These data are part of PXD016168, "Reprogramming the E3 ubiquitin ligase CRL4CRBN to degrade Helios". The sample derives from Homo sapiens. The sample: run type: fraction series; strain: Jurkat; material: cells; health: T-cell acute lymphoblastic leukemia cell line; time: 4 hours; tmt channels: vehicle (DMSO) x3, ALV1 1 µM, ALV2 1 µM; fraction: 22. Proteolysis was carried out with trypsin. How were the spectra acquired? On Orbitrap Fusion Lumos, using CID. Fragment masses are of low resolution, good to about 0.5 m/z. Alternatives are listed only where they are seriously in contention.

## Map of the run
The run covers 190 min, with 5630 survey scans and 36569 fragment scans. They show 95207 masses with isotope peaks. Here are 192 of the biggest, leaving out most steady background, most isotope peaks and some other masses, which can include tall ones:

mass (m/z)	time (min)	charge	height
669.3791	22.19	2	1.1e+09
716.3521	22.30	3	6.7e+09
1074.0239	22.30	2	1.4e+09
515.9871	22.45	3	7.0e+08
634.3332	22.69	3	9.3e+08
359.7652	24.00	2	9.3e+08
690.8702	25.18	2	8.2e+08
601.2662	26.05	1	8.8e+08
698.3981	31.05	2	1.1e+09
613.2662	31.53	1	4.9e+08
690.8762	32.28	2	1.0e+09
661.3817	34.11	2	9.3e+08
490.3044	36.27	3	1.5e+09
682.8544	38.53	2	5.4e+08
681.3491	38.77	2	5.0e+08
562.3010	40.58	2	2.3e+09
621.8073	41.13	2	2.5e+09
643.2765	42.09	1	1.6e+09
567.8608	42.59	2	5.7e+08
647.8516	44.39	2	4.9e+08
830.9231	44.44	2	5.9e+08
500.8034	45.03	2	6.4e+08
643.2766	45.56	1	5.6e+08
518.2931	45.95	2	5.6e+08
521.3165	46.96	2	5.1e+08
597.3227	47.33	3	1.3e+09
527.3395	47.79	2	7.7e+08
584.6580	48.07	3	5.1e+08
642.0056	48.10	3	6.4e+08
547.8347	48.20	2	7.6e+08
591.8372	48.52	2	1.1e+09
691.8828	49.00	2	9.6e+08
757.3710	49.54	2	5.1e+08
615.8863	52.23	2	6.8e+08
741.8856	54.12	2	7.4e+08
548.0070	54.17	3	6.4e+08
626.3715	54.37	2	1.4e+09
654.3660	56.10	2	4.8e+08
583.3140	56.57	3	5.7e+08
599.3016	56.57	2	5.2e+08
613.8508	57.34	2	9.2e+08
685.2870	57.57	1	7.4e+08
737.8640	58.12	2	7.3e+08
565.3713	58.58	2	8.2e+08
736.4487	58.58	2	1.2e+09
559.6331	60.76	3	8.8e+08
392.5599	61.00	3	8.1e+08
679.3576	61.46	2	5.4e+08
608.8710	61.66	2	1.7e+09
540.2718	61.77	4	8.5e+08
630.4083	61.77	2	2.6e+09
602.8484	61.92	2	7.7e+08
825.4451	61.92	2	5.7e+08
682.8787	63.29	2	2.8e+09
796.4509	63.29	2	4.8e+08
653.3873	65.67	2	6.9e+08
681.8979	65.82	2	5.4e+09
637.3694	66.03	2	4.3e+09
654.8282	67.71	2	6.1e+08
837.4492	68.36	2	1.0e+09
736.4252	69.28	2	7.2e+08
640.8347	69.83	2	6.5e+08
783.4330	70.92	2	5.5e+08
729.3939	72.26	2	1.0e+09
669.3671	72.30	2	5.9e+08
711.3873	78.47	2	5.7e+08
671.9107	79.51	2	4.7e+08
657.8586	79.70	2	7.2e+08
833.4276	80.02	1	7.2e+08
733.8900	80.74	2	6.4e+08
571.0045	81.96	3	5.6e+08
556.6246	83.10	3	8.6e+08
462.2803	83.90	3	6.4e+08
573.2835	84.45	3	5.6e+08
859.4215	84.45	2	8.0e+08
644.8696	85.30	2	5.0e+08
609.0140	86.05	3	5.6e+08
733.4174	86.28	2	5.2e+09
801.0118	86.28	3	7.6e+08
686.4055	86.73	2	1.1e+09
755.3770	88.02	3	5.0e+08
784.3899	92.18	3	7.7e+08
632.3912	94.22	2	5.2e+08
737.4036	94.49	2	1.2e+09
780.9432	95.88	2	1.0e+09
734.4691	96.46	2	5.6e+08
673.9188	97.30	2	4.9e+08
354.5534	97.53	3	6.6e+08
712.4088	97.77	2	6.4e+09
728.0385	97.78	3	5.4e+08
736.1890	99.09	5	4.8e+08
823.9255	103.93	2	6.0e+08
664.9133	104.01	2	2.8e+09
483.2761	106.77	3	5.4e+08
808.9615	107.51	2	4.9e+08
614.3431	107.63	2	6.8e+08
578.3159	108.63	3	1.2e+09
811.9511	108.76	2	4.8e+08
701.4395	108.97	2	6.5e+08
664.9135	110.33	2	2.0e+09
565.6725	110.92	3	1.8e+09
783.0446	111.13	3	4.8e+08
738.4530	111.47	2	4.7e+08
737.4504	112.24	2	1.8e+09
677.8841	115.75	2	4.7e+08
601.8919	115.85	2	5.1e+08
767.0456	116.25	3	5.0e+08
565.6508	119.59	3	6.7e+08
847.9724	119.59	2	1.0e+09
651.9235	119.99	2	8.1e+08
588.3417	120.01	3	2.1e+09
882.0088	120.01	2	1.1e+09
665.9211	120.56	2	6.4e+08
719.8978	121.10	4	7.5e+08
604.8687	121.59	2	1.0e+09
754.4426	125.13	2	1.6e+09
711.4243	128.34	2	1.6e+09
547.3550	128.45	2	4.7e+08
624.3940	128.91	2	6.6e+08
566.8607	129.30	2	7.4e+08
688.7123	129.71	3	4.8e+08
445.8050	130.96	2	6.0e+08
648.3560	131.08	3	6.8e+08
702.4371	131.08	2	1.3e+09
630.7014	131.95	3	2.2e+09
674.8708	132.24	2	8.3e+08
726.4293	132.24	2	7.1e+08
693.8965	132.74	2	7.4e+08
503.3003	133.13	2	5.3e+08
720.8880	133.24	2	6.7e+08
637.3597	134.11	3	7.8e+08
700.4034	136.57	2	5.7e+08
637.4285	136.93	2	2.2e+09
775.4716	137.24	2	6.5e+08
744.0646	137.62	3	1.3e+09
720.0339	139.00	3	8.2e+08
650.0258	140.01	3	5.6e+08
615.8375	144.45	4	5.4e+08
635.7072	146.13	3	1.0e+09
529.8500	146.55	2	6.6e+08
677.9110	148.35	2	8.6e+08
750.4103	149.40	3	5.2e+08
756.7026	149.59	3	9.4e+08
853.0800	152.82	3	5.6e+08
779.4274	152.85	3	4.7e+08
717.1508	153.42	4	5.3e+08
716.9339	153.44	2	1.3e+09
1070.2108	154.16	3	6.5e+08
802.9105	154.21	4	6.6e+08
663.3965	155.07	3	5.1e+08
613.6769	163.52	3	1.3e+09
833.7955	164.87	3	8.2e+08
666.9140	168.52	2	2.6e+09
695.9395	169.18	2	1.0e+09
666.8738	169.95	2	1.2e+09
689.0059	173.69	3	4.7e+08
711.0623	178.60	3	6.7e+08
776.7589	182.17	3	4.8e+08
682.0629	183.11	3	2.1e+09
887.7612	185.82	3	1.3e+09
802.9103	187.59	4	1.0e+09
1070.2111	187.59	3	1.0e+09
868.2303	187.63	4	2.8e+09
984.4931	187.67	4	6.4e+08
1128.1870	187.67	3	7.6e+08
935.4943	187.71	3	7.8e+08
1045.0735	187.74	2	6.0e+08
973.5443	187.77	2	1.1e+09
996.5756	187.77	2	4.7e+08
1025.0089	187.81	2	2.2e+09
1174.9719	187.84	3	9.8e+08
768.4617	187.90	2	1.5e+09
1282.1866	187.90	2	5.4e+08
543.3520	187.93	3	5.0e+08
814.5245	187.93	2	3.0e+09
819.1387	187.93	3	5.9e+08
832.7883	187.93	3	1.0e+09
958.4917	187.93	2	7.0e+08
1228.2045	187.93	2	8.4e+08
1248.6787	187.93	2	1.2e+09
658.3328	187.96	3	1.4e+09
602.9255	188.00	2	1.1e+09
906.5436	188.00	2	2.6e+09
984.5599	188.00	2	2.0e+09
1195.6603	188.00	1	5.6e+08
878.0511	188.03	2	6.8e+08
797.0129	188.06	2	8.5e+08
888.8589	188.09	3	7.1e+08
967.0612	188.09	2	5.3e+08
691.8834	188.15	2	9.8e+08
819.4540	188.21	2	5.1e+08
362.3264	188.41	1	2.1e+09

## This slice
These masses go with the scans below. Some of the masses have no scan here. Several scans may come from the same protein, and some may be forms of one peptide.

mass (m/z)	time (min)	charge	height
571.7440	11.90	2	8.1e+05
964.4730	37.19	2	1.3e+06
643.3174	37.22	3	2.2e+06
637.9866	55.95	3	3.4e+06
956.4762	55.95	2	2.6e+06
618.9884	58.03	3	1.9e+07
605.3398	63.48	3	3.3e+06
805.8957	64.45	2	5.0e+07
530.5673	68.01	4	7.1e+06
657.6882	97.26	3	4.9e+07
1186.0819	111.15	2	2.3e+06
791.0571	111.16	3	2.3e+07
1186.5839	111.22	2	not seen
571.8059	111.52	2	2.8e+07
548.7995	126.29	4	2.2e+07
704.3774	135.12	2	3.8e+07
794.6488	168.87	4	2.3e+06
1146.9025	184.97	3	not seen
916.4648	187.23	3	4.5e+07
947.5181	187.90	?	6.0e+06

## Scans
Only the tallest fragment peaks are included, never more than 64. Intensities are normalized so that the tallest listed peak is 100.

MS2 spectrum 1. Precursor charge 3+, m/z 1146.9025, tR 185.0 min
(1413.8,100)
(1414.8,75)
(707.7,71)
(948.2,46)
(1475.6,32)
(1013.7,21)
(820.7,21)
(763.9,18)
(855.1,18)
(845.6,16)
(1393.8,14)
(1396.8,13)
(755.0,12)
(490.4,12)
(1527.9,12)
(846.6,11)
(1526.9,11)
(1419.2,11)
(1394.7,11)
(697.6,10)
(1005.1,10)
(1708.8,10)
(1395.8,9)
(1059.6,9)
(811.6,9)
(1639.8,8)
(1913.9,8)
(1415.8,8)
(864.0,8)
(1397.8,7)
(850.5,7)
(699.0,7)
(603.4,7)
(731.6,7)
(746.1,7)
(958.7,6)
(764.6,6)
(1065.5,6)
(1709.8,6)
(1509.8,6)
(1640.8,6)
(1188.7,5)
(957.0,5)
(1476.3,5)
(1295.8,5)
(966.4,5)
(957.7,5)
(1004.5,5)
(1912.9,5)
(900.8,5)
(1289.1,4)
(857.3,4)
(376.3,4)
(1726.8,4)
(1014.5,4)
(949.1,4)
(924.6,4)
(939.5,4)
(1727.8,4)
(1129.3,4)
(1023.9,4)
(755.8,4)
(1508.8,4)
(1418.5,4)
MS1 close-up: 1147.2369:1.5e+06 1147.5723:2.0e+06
Putative peptide: (tmt)-VEM(ox)GTSSQNDVDMSWIPQETLNQINK(tmt) (firm, 99%)
Protein: Translocon-associated protein subunit alpha (SSR1, P43307)
Peak identities:
y1+	376.3
y2+	490.4
y3+	603.4
y4+	731.6
y5+	845.6
y6+	958.7
y7+	1059.6
y8+	1188.7
y10+	1413.8
y10++	707.7
y11+	1526.9
y11++	763.9
y13++	900.8
b6+	850.5
b8+	1065.5
b11+	1393.8
b11++	697.6
b12+	1508.8
b13+	1639.8
b13++	820.7
b14+	1726.8
b14++	864.0
b15+	1912.9
b16++	1013.7
b24++	1475.6
y10-NH3+	1396.8
b13-H2O++	811.6
b14-H2O+	1708.8
b14-H2O++	855.1
b15-H2O++	948.2
b16-H2O++	1004.5
b12++ or y11-H2O++	755.0
b11+ iso1	1394.7
y10-NH3+ iso1	1397.8
y10+ iso1	1414.8
y11+ iso1	1527.9
b13+ iso1	1640.8
b14+ iso1	1727.8

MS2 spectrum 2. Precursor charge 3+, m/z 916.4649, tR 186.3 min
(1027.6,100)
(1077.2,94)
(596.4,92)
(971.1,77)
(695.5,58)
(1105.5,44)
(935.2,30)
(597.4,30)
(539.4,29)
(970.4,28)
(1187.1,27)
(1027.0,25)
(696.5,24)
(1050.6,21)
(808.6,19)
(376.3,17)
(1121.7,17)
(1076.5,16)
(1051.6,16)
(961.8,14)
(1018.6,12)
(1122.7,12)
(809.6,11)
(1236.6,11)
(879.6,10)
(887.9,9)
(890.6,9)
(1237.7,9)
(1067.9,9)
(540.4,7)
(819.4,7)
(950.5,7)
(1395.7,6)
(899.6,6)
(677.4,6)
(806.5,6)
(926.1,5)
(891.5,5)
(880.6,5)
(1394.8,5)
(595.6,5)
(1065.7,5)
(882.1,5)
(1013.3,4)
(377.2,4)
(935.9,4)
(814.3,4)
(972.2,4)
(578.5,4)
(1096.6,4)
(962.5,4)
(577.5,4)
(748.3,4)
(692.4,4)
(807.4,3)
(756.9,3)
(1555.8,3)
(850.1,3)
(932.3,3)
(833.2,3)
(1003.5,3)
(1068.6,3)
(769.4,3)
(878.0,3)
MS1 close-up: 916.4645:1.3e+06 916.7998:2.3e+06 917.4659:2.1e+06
Putative peptide: (tmt)-AYIDNLMADGTC(cam)QDAAIVGYK(tmt) (firm, 99%)
Protein: Profilin-1 (PFN1, P07737)
Peak identities:
y1+	376.3
y2+	539.4
y3+	596.4
y4+	695.5
y5+	808.6
y6+	879.6
y7+	950.5
y8+	1065.7
y13++	814.3
b3+	577.5
b4+	692.4
b5+	806.5
b7+	1050.6
b8+	1121.7
b9+	1236.6
b11+	1394.8
b14++	899.6
b15++	935.2
b16++	970.4
b17++	1027.0
b18++	1076.5
b19++	1105.5
y3-H2O+	578.5
b14-H2O++	890.6
b15-H2O++	926.1
y1+ iso1	377.2
y2+ iso1	540.4
y3+ iso1	597.4
y4+ iso1	696.5
b5+ iso1	807.4
y5+ iso1	809.6
y6+ iso1	880.6
b7+ iso1	1051.6
b8+ iso1	1122.7
b9+ iso1	1237.7

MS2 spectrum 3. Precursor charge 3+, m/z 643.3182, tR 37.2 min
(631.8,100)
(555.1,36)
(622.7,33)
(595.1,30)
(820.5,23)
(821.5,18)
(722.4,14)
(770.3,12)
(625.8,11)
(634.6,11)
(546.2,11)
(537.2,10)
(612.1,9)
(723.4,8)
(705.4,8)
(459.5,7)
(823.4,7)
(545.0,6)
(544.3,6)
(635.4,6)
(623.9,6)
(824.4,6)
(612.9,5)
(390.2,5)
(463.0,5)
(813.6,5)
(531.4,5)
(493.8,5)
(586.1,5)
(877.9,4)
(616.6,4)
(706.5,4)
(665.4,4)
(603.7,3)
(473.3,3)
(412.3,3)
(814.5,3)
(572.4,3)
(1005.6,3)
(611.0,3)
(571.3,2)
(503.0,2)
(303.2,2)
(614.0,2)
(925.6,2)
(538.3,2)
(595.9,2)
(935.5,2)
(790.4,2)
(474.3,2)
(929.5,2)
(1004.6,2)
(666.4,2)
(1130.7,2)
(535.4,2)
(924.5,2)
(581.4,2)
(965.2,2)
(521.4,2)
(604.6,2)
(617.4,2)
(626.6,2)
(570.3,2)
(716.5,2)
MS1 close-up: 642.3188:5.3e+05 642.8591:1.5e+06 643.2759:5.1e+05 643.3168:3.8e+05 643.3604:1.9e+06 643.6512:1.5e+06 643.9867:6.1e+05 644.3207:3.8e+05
Putative peptide: (tmt)-AYGLADPSTTGQM(ox)SGAR (firm, 99%)
Protein: Nuclear receptor coactivator 3 (NCOA3, Q9Y6Q9)
Peak identities:
y3+	303.2
y4+	390.2
y5+	537.2
y6+	665.4
y7+	722.4
y8+	823.4
y8++	412.3
y9+	924.5
y9++	463.0
y11++	555.1
y12++	612.1
b5+	705.4
b6+	820.5
b13++	770.3
b14++	813.6
b8-H2O++	493.8
b9-H2O++	544.3
b10-H2O++	595.1
y11-H2O++ or y11-NH3++	546.2
y5+ iso1	538.3
y6+ iso1	666.4
b5+ iso1	706.5
y7+ iso1	723.4

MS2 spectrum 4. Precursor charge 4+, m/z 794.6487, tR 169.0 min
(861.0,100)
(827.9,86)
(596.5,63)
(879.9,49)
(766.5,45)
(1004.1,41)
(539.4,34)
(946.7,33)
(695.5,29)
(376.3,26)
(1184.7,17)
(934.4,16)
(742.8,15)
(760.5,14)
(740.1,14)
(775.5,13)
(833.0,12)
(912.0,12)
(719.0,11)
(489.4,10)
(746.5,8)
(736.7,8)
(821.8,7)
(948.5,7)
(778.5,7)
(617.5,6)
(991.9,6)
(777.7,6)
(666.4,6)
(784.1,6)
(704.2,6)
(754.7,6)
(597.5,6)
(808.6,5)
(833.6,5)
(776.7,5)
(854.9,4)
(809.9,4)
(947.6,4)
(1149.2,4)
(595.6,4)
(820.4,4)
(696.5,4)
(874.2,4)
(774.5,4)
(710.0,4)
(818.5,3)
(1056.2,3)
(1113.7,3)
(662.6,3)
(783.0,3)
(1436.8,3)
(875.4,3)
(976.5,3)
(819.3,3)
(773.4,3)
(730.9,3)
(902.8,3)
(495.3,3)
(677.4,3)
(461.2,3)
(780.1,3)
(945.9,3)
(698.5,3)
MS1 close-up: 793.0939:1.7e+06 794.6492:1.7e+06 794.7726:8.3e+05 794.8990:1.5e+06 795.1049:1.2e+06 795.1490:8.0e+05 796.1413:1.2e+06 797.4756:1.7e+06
Compared with scan 2, this peptide measures about 428.19 Da heavier. The peaks in common include that scan's y1+, y2+, y3+, y4+ and y5+. Shifted by that mass, divided by the ion's charge: that scan's b14++ to 1113.7 (b18++ here), b15++ to 1149.2 (b19++ here), b16++ to 1184.7 (b20++ here).
Putative peptide: (tmt)-AGWNAYIDNLMADGTC(cam)QDAAIVGYK(tmt) (good, 90%)
Protein: Profilin-1 (PFN1, P07737)
Peak identities:
y1+	376.3
y2+	539.4
y3+	596.5
y4+	695.5
y5+	808.6
b11++	740.1
b12++	775.5
b13++	833.0
b15++	912.0
b17++	1056.2
b18++	1113.7
b19++	1149.2
b20++	1184.7
y11-H2O+	1436.8
b12-H2O++	766.5
y4+ iso1	696.5

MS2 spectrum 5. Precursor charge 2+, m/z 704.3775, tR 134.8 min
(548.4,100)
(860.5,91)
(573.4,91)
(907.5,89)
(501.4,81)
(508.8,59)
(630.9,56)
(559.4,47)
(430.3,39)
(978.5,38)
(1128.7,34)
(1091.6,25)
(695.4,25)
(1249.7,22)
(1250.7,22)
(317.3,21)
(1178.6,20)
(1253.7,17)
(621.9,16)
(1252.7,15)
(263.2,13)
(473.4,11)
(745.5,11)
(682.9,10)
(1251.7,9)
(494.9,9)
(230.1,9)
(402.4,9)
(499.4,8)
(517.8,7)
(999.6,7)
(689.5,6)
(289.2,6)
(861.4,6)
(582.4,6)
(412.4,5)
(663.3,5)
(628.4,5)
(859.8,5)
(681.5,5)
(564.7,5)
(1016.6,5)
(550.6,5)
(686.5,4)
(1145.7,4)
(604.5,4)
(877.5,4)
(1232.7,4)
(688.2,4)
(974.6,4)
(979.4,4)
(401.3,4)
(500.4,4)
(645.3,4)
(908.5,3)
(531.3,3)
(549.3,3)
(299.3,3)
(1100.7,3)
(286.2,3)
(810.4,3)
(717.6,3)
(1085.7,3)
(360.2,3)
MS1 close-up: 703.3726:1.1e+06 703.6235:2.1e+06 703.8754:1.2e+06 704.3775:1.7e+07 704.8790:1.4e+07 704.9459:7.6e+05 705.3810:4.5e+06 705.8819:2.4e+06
Putative peptide: (tmt)-SLAPFDREPF (firm, 99%)
Protein: Lymphocyte cytosolic protein 2 (LCP2, Q13094)
Peak identities:
y2+	263.2
y4+	548.4
y5+	663.3
y6+	810.4
y7+	907.5
y8+	978.5
y9+	1091.6
b1+	317.3
b2+	430.3
b3+	501.4
b5+	745.5
b6+	860.5
b7+	1016.6
b7++	508.8
b8+	1145.7
b8++	573.4
b9++	621.9
y4-NH3+	531.3
y5-H2O+	645.3
b2-H2O+	412.4
b7-NH3+	999.6
b8-NH3+	1128.7
a1+	289.2
a2+	402.4
a3+	473.4
a5+	717.6
precursor-H2O++	695.4
y4+ iso1	549.3
b6+ iso1	861.4
y7+ iso1	908.5
y8+ iso1	979.4

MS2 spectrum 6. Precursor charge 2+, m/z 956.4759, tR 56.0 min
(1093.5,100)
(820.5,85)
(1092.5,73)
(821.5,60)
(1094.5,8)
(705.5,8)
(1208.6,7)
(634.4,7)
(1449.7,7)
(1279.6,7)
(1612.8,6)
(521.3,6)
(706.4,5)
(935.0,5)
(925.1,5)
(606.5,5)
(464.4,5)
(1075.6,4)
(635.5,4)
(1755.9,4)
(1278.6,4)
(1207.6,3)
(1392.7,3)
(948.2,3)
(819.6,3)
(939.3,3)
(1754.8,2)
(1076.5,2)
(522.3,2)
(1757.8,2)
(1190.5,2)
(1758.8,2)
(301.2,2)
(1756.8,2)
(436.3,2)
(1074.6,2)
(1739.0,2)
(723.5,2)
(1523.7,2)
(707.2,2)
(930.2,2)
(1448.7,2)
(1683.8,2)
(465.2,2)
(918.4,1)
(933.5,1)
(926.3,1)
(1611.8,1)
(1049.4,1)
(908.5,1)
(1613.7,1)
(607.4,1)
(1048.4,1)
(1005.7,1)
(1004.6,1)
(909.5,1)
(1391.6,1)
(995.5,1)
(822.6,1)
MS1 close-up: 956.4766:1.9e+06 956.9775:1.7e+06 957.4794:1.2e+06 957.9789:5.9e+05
Putative peptide: (tmt)-AYGLADPSTTGQMSGAR (firm, 99%)
Protein: Nuclear receptor coactivator 3 (NCOA3, Q9Y6Q9)
Peak identities:
y11+	1092.5
y12+	1207.6
y13+	1278.6
b1+	301.2
b2+	464.4
b4+	634.4
b5+	705.5
b6+	820.5
y11-NH3+	1075.6
y12-NH3+	1190.5
a2+	436.3
a4+	606.5
b2+ iso1	465.2
y11-NH3+ iso1	1076.5

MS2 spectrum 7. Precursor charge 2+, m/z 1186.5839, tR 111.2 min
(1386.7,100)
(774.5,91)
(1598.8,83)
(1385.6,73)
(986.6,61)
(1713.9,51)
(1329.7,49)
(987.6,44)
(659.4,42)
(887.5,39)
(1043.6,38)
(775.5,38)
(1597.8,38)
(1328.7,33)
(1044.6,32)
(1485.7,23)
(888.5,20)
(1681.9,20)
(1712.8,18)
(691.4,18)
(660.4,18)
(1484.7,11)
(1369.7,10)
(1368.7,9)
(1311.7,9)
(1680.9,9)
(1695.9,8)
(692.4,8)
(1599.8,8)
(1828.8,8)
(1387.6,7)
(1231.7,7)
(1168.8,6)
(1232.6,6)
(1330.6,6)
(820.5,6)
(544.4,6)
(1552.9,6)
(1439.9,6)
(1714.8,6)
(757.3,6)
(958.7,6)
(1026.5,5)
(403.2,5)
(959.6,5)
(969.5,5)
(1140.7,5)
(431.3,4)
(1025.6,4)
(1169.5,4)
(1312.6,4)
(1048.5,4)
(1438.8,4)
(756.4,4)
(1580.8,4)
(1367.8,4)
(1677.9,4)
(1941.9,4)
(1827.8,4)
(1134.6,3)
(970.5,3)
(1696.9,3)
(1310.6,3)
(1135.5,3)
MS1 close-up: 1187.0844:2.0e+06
Putative peptide: (tmt)-NSLDDLVGPPSNLEGQSDER as its M+1 isotope (fair, 70%) or (tmt)-NSLDDLVGPPSN(deam)LEGQSDER (speculative, 30%)
A deamidated peptide is hard to tell from a heavier isotope of the unmodified one.
Protein: Nuclear receptor coactivator 3 (NCOA3, Q9Y6Q9)
Peak identities (best match):
y6+	691.4
y7+	820.5
y10+	1134.6
y11+	1231.7
y12+	1328.7
y13+	1385.6
y14+	1484.7
y15+	1597.8
y16+	1712.8
y17+	1827.8
b2+	431.3
b3+	544.4
b4+	659.4
b5+	774.5
b6+	887.5
b7+	986.6
b8+	1043.6
b9+	1140.7
b12+	1438.8
b14+	1680.9
y12-H2O+	1310.6
y12-NH3+	1311.7
y13-H2O+	1367.8
y13-NH3+	1368.7
y15-NH3+	1580.8
y16-NH3+	1695.9
b5-H2O+	756.4
b5-NH3+	757.3
b7-NH3+	969.5
b8-H2O+	1025.6
b8-NH3+	1026.5
a2+	403.2
a7+	958.7
b4+ iso1	660.4
y6+ iso1	692.4
b5+ iso1	775.5
b6+ iso1	888.5
b7-NH3+ iso1	970.5
b7+ iso1	987.6
b8+ iso1	1044.6
y10+ iso1	1135.5
y11+ iso1	1232.6
y12-NH3+ iso1	1312.6
y13-NH3+ iso1	1369.7
y16-NH3+ iso1	1696.9

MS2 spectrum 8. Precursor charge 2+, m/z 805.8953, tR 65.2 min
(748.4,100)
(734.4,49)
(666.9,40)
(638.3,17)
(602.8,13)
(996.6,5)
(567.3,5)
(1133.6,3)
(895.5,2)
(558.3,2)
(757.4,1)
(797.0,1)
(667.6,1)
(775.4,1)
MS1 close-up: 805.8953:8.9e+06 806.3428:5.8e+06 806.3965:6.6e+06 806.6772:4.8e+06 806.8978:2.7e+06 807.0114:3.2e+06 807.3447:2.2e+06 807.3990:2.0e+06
Putative peptide: (tmt)-YQC(cam)TLTHAAGYP (firm, 99%)
Protein: Lymphocyte cytosolic protein 2 (LCP2, Q13094)
Peak identities:
b5+	895.5
b6+	996.6
b7+	1133.6
b7++	567.3
b8++	602.8
b9++	638.3
b10++	666.9
b11++	748.4

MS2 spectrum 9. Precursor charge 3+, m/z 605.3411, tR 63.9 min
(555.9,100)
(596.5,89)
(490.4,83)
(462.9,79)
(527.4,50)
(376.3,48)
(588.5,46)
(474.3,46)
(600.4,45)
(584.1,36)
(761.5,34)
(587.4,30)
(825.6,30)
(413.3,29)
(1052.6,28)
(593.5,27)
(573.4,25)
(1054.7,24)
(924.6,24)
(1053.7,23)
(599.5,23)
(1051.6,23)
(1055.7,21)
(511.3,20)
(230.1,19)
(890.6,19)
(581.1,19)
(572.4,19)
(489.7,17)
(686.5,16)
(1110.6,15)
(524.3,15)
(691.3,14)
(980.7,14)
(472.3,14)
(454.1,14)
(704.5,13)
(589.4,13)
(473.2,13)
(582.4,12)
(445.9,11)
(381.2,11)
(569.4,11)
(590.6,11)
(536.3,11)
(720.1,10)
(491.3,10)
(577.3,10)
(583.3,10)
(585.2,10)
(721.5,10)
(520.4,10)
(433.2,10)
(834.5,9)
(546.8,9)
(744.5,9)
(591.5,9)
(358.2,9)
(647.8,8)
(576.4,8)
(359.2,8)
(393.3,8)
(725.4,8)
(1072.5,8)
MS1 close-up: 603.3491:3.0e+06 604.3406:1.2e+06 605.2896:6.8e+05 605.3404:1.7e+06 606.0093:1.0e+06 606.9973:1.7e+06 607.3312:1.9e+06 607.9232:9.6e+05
Putative peptide: (tmt)-ELQPQVEGVDNK(tmt) (firm, 99%)
Protein: Nuclear receptor coactivator 3 (NCOA3, Q9Y6Q9)
Peak identities:
y1+	376.3
y2+	490.4
y4+	704.5
y5+	761.5
y6+	890.6
y6++	445.9
b3+	600.4
b5+	825.6
b6+	924.6
b6++	462.9
b7++	527.4
b8+	1110.6
b8++	555.9
y3-H2O+	587.4
y5-NH3+	744.5
b3-H2O+	582.4
b9-H2O++	596.5
a3+	572.4
y2+ iso1	491.3

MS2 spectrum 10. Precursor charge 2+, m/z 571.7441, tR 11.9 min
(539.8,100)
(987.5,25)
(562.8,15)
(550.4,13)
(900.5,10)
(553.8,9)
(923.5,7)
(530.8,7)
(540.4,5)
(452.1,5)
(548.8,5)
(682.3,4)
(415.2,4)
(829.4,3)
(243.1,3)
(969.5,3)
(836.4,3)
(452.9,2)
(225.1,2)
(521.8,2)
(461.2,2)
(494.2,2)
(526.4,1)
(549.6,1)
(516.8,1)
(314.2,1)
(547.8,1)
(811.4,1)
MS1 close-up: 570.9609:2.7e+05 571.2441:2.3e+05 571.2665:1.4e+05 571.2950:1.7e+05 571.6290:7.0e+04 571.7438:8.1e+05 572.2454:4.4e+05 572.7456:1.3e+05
Putative peptide: (tmt)-C(cam)YEM(ox)ASH (firm, 99%)
Protein: Profilin-1 (PFN1, P07737)
Peak identities:
y2+	243.1
y3+	314.2
b3+	682.3
b4+	829.4
b5+	900.5
b6+	987.5
y2-H2O+	225.1
b4-H2O+	811.4
b6-H2O+	969.5
precursor-H2O++	562.8

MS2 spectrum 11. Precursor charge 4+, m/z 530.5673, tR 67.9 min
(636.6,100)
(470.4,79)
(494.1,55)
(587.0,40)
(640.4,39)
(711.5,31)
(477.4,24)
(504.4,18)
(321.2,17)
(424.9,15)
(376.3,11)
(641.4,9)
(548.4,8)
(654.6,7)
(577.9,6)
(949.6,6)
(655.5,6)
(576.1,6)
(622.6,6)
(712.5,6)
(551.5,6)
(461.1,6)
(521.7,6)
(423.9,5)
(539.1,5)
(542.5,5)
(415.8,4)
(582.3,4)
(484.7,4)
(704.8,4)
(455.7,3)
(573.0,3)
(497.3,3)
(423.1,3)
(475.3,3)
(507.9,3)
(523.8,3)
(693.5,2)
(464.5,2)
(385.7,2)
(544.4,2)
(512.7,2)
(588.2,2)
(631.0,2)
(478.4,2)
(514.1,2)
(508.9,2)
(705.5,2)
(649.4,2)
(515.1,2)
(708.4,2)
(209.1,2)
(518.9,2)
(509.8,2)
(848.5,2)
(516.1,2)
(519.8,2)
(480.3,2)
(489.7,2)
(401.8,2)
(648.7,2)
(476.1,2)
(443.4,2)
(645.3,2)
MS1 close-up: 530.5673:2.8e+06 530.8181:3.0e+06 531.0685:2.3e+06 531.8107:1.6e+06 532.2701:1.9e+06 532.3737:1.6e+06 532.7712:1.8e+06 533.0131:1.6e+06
Putative peptide: (tmt)-K(tmt)GGELASAVHAYTK(tmt) (firm, 99%)
Protein: Gamma-tubulin complex component 3 (TUBGCP3, Q96CW5)
Peak identities:
y1+	376.3
y2+	477.4
y3+	640.4
y4+	711.5
b6++	507.9
b7++	551.5
b8++	587.0
b9++	636.6
b10+++	470.4
b11+++	494.1
y4-H2O+	693.5
y5++ or y10-H2O+++	424.9
y2+ iso1	478.4
y3+ iso1	641.4
y4+ iso1	712.5

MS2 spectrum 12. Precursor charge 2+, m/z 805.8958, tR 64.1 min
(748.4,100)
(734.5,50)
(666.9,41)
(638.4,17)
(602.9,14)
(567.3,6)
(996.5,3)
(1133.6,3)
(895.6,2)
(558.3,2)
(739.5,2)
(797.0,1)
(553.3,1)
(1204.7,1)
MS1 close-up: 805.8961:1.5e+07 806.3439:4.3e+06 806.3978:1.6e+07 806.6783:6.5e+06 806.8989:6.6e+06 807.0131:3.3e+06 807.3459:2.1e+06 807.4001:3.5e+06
Same precursor as scan 8. The peaks in common include that scan's b5+, b6+, b7+, b7++, b8++, b9++, b10++ and b11++.
Putative peptide: (tmt)-YQC(cam)TLTHAAGYP (firm, 99%)
Protein: Lymphocyte cytosolic protein 2 (LCP2, Q13094)
Peak identities:
b5+	895.6
b6+	996.5
b7+	1133.6
b7++	567.3
b8+	1204.7
b8++	602.9
b9++	638.4
b10++	666.9
b11++	748.4

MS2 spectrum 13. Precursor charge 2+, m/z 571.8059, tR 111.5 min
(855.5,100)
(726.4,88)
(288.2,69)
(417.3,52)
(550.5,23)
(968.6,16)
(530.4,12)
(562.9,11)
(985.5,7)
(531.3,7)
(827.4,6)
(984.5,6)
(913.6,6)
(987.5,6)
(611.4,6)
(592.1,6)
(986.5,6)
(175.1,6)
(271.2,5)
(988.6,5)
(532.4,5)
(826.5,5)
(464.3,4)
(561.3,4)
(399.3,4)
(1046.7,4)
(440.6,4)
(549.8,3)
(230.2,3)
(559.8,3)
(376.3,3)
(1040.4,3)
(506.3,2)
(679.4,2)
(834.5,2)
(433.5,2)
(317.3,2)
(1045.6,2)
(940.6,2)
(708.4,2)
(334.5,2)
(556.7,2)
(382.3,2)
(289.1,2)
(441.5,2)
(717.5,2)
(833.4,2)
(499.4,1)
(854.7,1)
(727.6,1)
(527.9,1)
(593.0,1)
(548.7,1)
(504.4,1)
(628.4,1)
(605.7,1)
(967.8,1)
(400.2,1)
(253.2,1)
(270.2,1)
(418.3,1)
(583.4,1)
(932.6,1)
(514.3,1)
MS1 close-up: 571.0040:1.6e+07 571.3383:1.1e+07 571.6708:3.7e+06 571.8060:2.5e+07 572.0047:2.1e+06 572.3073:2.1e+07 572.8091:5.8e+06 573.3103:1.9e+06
Putative peptide: (tmt)-SFFDELR (firm, 99%)
Protein: Glycogen synthase kinase-3 beta (GSK3B, P49841) (or a close relative)
Peak identities:
y1+	175.1
y2+	288.2
y3+	417.3
y5+	679.4
y6+	826.5
b1+	317.3
b2+	464.3
b3+	611.4
b4+	726.4
b5+	855.5
b6+	968.6
y2-NH3+	271.2
y3-H2O+	399.3
a5+	827.4
a6+	940.6
precursor-H2O++	562.9
y3+ iso1	418.3
b4+ iso1	727.6

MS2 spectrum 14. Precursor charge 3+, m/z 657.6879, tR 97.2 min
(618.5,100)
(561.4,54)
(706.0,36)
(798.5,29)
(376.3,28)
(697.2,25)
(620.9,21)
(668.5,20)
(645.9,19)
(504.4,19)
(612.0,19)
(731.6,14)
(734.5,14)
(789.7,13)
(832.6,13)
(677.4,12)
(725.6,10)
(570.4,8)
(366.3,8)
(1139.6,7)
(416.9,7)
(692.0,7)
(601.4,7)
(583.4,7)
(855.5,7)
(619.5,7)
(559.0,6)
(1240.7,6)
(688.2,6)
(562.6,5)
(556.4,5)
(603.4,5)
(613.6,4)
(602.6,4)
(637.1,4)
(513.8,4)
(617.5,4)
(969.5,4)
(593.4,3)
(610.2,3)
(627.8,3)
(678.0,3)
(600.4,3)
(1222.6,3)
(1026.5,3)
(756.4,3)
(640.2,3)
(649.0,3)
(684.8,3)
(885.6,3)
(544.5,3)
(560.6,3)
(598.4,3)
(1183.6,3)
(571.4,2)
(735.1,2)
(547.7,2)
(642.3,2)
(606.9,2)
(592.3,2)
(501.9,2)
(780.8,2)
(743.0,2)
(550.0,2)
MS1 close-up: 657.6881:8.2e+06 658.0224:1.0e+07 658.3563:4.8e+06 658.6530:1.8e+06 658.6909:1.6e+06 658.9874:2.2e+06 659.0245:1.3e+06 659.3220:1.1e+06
Putative peptide: DRSSFYVNGLTLGGQK(tmt) (firm, 99%)
Protein: Profilin-1 (PFN1, P07737)
Peak identities:
y1+	376.3
y2+	504.4
y3+	561.4
y4+	618.5
y5+	731.6
y5++	366.3
y6+	832.6
y6++	416.9
y8++	501.9
y9++	559.0
b5+	593.4
b6+	756.4
b7+	855.5
b8+	969.5
b9+	1026.5
b9++	513.8
b10+	1139.6
b10++	570.4
b11+	1240.7
b11++	620.9
b12++	677.4
b13++	706.0
b14++	734.5
y4-NH3+	601.4
b11-H2O++	612.0
b12-H2O++	668.5
b13-H2O++	697.2
b14-H2O++	725.6
b15-H2O++	789.7
y3+ iso1	562.6
y4+ iso1	619.5

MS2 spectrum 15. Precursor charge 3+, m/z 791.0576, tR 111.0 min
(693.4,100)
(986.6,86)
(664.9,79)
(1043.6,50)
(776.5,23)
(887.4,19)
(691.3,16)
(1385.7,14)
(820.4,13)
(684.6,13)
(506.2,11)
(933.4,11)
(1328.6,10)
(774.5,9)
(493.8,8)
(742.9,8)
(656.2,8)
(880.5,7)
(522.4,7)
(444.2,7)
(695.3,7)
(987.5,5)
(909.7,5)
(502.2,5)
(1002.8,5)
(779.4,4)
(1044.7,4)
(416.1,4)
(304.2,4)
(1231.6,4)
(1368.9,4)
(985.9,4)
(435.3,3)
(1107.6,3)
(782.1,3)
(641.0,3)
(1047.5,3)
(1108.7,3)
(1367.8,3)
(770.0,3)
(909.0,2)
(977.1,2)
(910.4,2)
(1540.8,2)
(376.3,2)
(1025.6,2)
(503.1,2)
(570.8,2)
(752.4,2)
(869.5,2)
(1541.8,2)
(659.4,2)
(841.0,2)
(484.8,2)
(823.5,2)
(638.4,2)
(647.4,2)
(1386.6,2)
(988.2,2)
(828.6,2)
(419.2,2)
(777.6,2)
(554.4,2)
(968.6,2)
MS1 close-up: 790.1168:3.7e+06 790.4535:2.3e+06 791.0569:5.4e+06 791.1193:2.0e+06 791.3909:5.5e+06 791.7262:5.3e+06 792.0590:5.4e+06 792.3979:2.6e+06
Putative peptide: (tmt)-NSLDDLVGPPSNLEGQSDER (firm, 99%)
Protein: Nuclear receptor coactivator 3 (NCOA3, Q9Y6Q9)
Peak identities:
y2+	304.2
y4+	506.2
y6+	691.3
y7+	820.4
y8+	933.4
y9+	1047.5
y11+	1231.6
y12+	1328.6
y12++	664.9
y13+	1385.7
y13++	693.4
y14++	742.9
b4+	659.4
b5+	774.5
b6+	887.4
b7+	986.6
b7++	493.8
b8+	1043.6
b13++	776.5
b17++	977.1
y13-H2O++	684.6
b7+ iso1	987.5
b8+ iso1	1044.7
y13+ iso1	1386.6

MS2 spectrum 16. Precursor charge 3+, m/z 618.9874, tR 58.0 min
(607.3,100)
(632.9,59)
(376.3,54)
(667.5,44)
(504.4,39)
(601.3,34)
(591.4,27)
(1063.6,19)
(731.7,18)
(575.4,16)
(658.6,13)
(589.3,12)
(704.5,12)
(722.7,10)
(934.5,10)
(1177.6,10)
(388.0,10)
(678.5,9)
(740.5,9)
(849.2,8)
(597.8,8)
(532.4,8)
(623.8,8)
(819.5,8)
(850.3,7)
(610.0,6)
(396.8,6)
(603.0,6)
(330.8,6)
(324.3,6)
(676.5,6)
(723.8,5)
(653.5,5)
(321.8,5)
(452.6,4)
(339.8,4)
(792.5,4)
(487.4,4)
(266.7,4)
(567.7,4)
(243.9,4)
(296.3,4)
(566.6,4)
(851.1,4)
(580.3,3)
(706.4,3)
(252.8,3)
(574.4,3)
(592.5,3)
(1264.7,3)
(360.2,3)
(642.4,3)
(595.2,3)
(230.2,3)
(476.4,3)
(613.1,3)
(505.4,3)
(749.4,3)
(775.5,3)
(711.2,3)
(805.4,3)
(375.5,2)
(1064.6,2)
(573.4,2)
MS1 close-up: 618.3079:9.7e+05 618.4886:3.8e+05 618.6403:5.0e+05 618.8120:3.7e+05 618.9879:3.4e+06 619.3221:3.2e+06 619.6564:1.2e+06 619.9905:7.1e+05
Putative peptide: (tmt)-VFVEDDENSSQK(tmt) (firm, 99%)
Protein: Zinc finger and BTB domain-containing protein 21 (ZBTB21, Q9ULJ3)
Peak identities:
y1+	376.3
y2+	504.4
y2++	252.8
y3+	591.4
y3++	296.3
y4+	678.5
y4++	339.8
y5+	792.5
y5++	396.8
b2+	476.4
b3+	575.4
b4+	704.5
b5+	819.5
b6+	934.5
b7+	1063.6
b7++	532.4
b8+	1177.6
b8++	589.3
b9+	1264.7
b9++	632.9
b11++	740.5
y2-NH3+	487.4
y3-H2O+	573.4
y3-NH3+	574.4
y5-NH3+	775.5
b8-H2O++	580.3
b9-H2O++	623.8
b10-H2O++	667.5
y2+ iso1	505.4
y3+ iso1	592.5
b7+ iso1	1064.6

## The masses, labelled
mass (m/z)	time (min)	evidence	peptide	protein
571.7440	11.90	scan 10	(tmt)-C(cam)YEM(ox)ASH	PFN1
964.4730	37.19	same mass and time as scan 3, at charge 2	(tmt)-AYGLADPSTTGQM(ox)SGAR	NCOA3
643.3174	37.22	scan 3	(tmt)-AYGLADPSTTGQM(ox)SGAR	NCOA3
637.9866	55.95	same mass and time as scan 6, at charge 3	(tmt)-AYGLADPSTTGQMSGAR	NCOA3
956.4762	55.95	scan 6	(tmt)-AYGLADPSTTGQMSGAR	NCOA3
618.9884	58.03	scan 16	(tmt)-VFVEDDENSSQK(tmt)	ZBTB21
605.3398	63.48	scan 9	(tmt)-ELQPQVEGVDNK(tmt)	NCOA3
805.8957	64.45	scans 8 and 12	(tmt)-YQC(cam)TLTHAAGYP	LCP2
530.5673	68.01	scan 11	(tmt)-K(tmt)GGELASAVHAYTK(tmt)	TUBGCP3
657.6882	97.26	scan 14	DRSSFYVNGLTLGGQK(tmt)	PFN1
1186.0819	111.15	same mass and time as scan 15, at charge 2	(tmt)-NSLDDLVGPPSNLEGQSDER	NCOA3
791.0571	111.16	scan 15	(tmt)-NSLDDLVGPPSNLEGQSDER	NCOA3
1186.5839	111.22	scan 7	(tmt)-NSLDDLVGPPSNLEGQSDER as its M+1 isotope (uncertain)	NCOA3
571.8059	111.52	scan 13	(tmt)-SFFDELR	GSK3B (or a close relative)
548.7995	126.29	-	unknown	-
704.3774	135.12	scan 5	(tmt)-SLAPFDREPF	LCP2
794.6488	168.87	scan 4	(tmt)-AGWNAYIDNLMADGTC(cam)QDAAIVGYK(tmt)	PFN1
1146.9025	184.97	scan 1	(tmt)-VEM(ox)GTSSQNDVDMSWIPQETLNQINK(tmt)	SSR1
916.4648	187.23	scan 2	(tmt)-AYIDNLMADGTC(cam)QDAAIVGYK(tmt)	PFN1
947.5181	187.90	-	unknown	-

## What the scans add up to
- Scans 2, 4, 10 and 14: 4 peptides of Profilin-1 (PFN1, P07737). These scans cover residues 2-26, 55-70 and 128-134 of its 140 residues.
- Scans 3, 6, 7, 9 and 15: 3 peptides of Nuclear receptor coactivator 3 (NCOA3, Q9Y6Q9). These scans cover residues 416-432, 754-765 and 1032-1051 of its 1424 residues.
- Scans 5, 8 and 12: 2 peptides of Lymphocyte cytosolic protein 2 (LCP2, Q13094). These scans cover residues 246-255 and 522-533 of its 533 residues.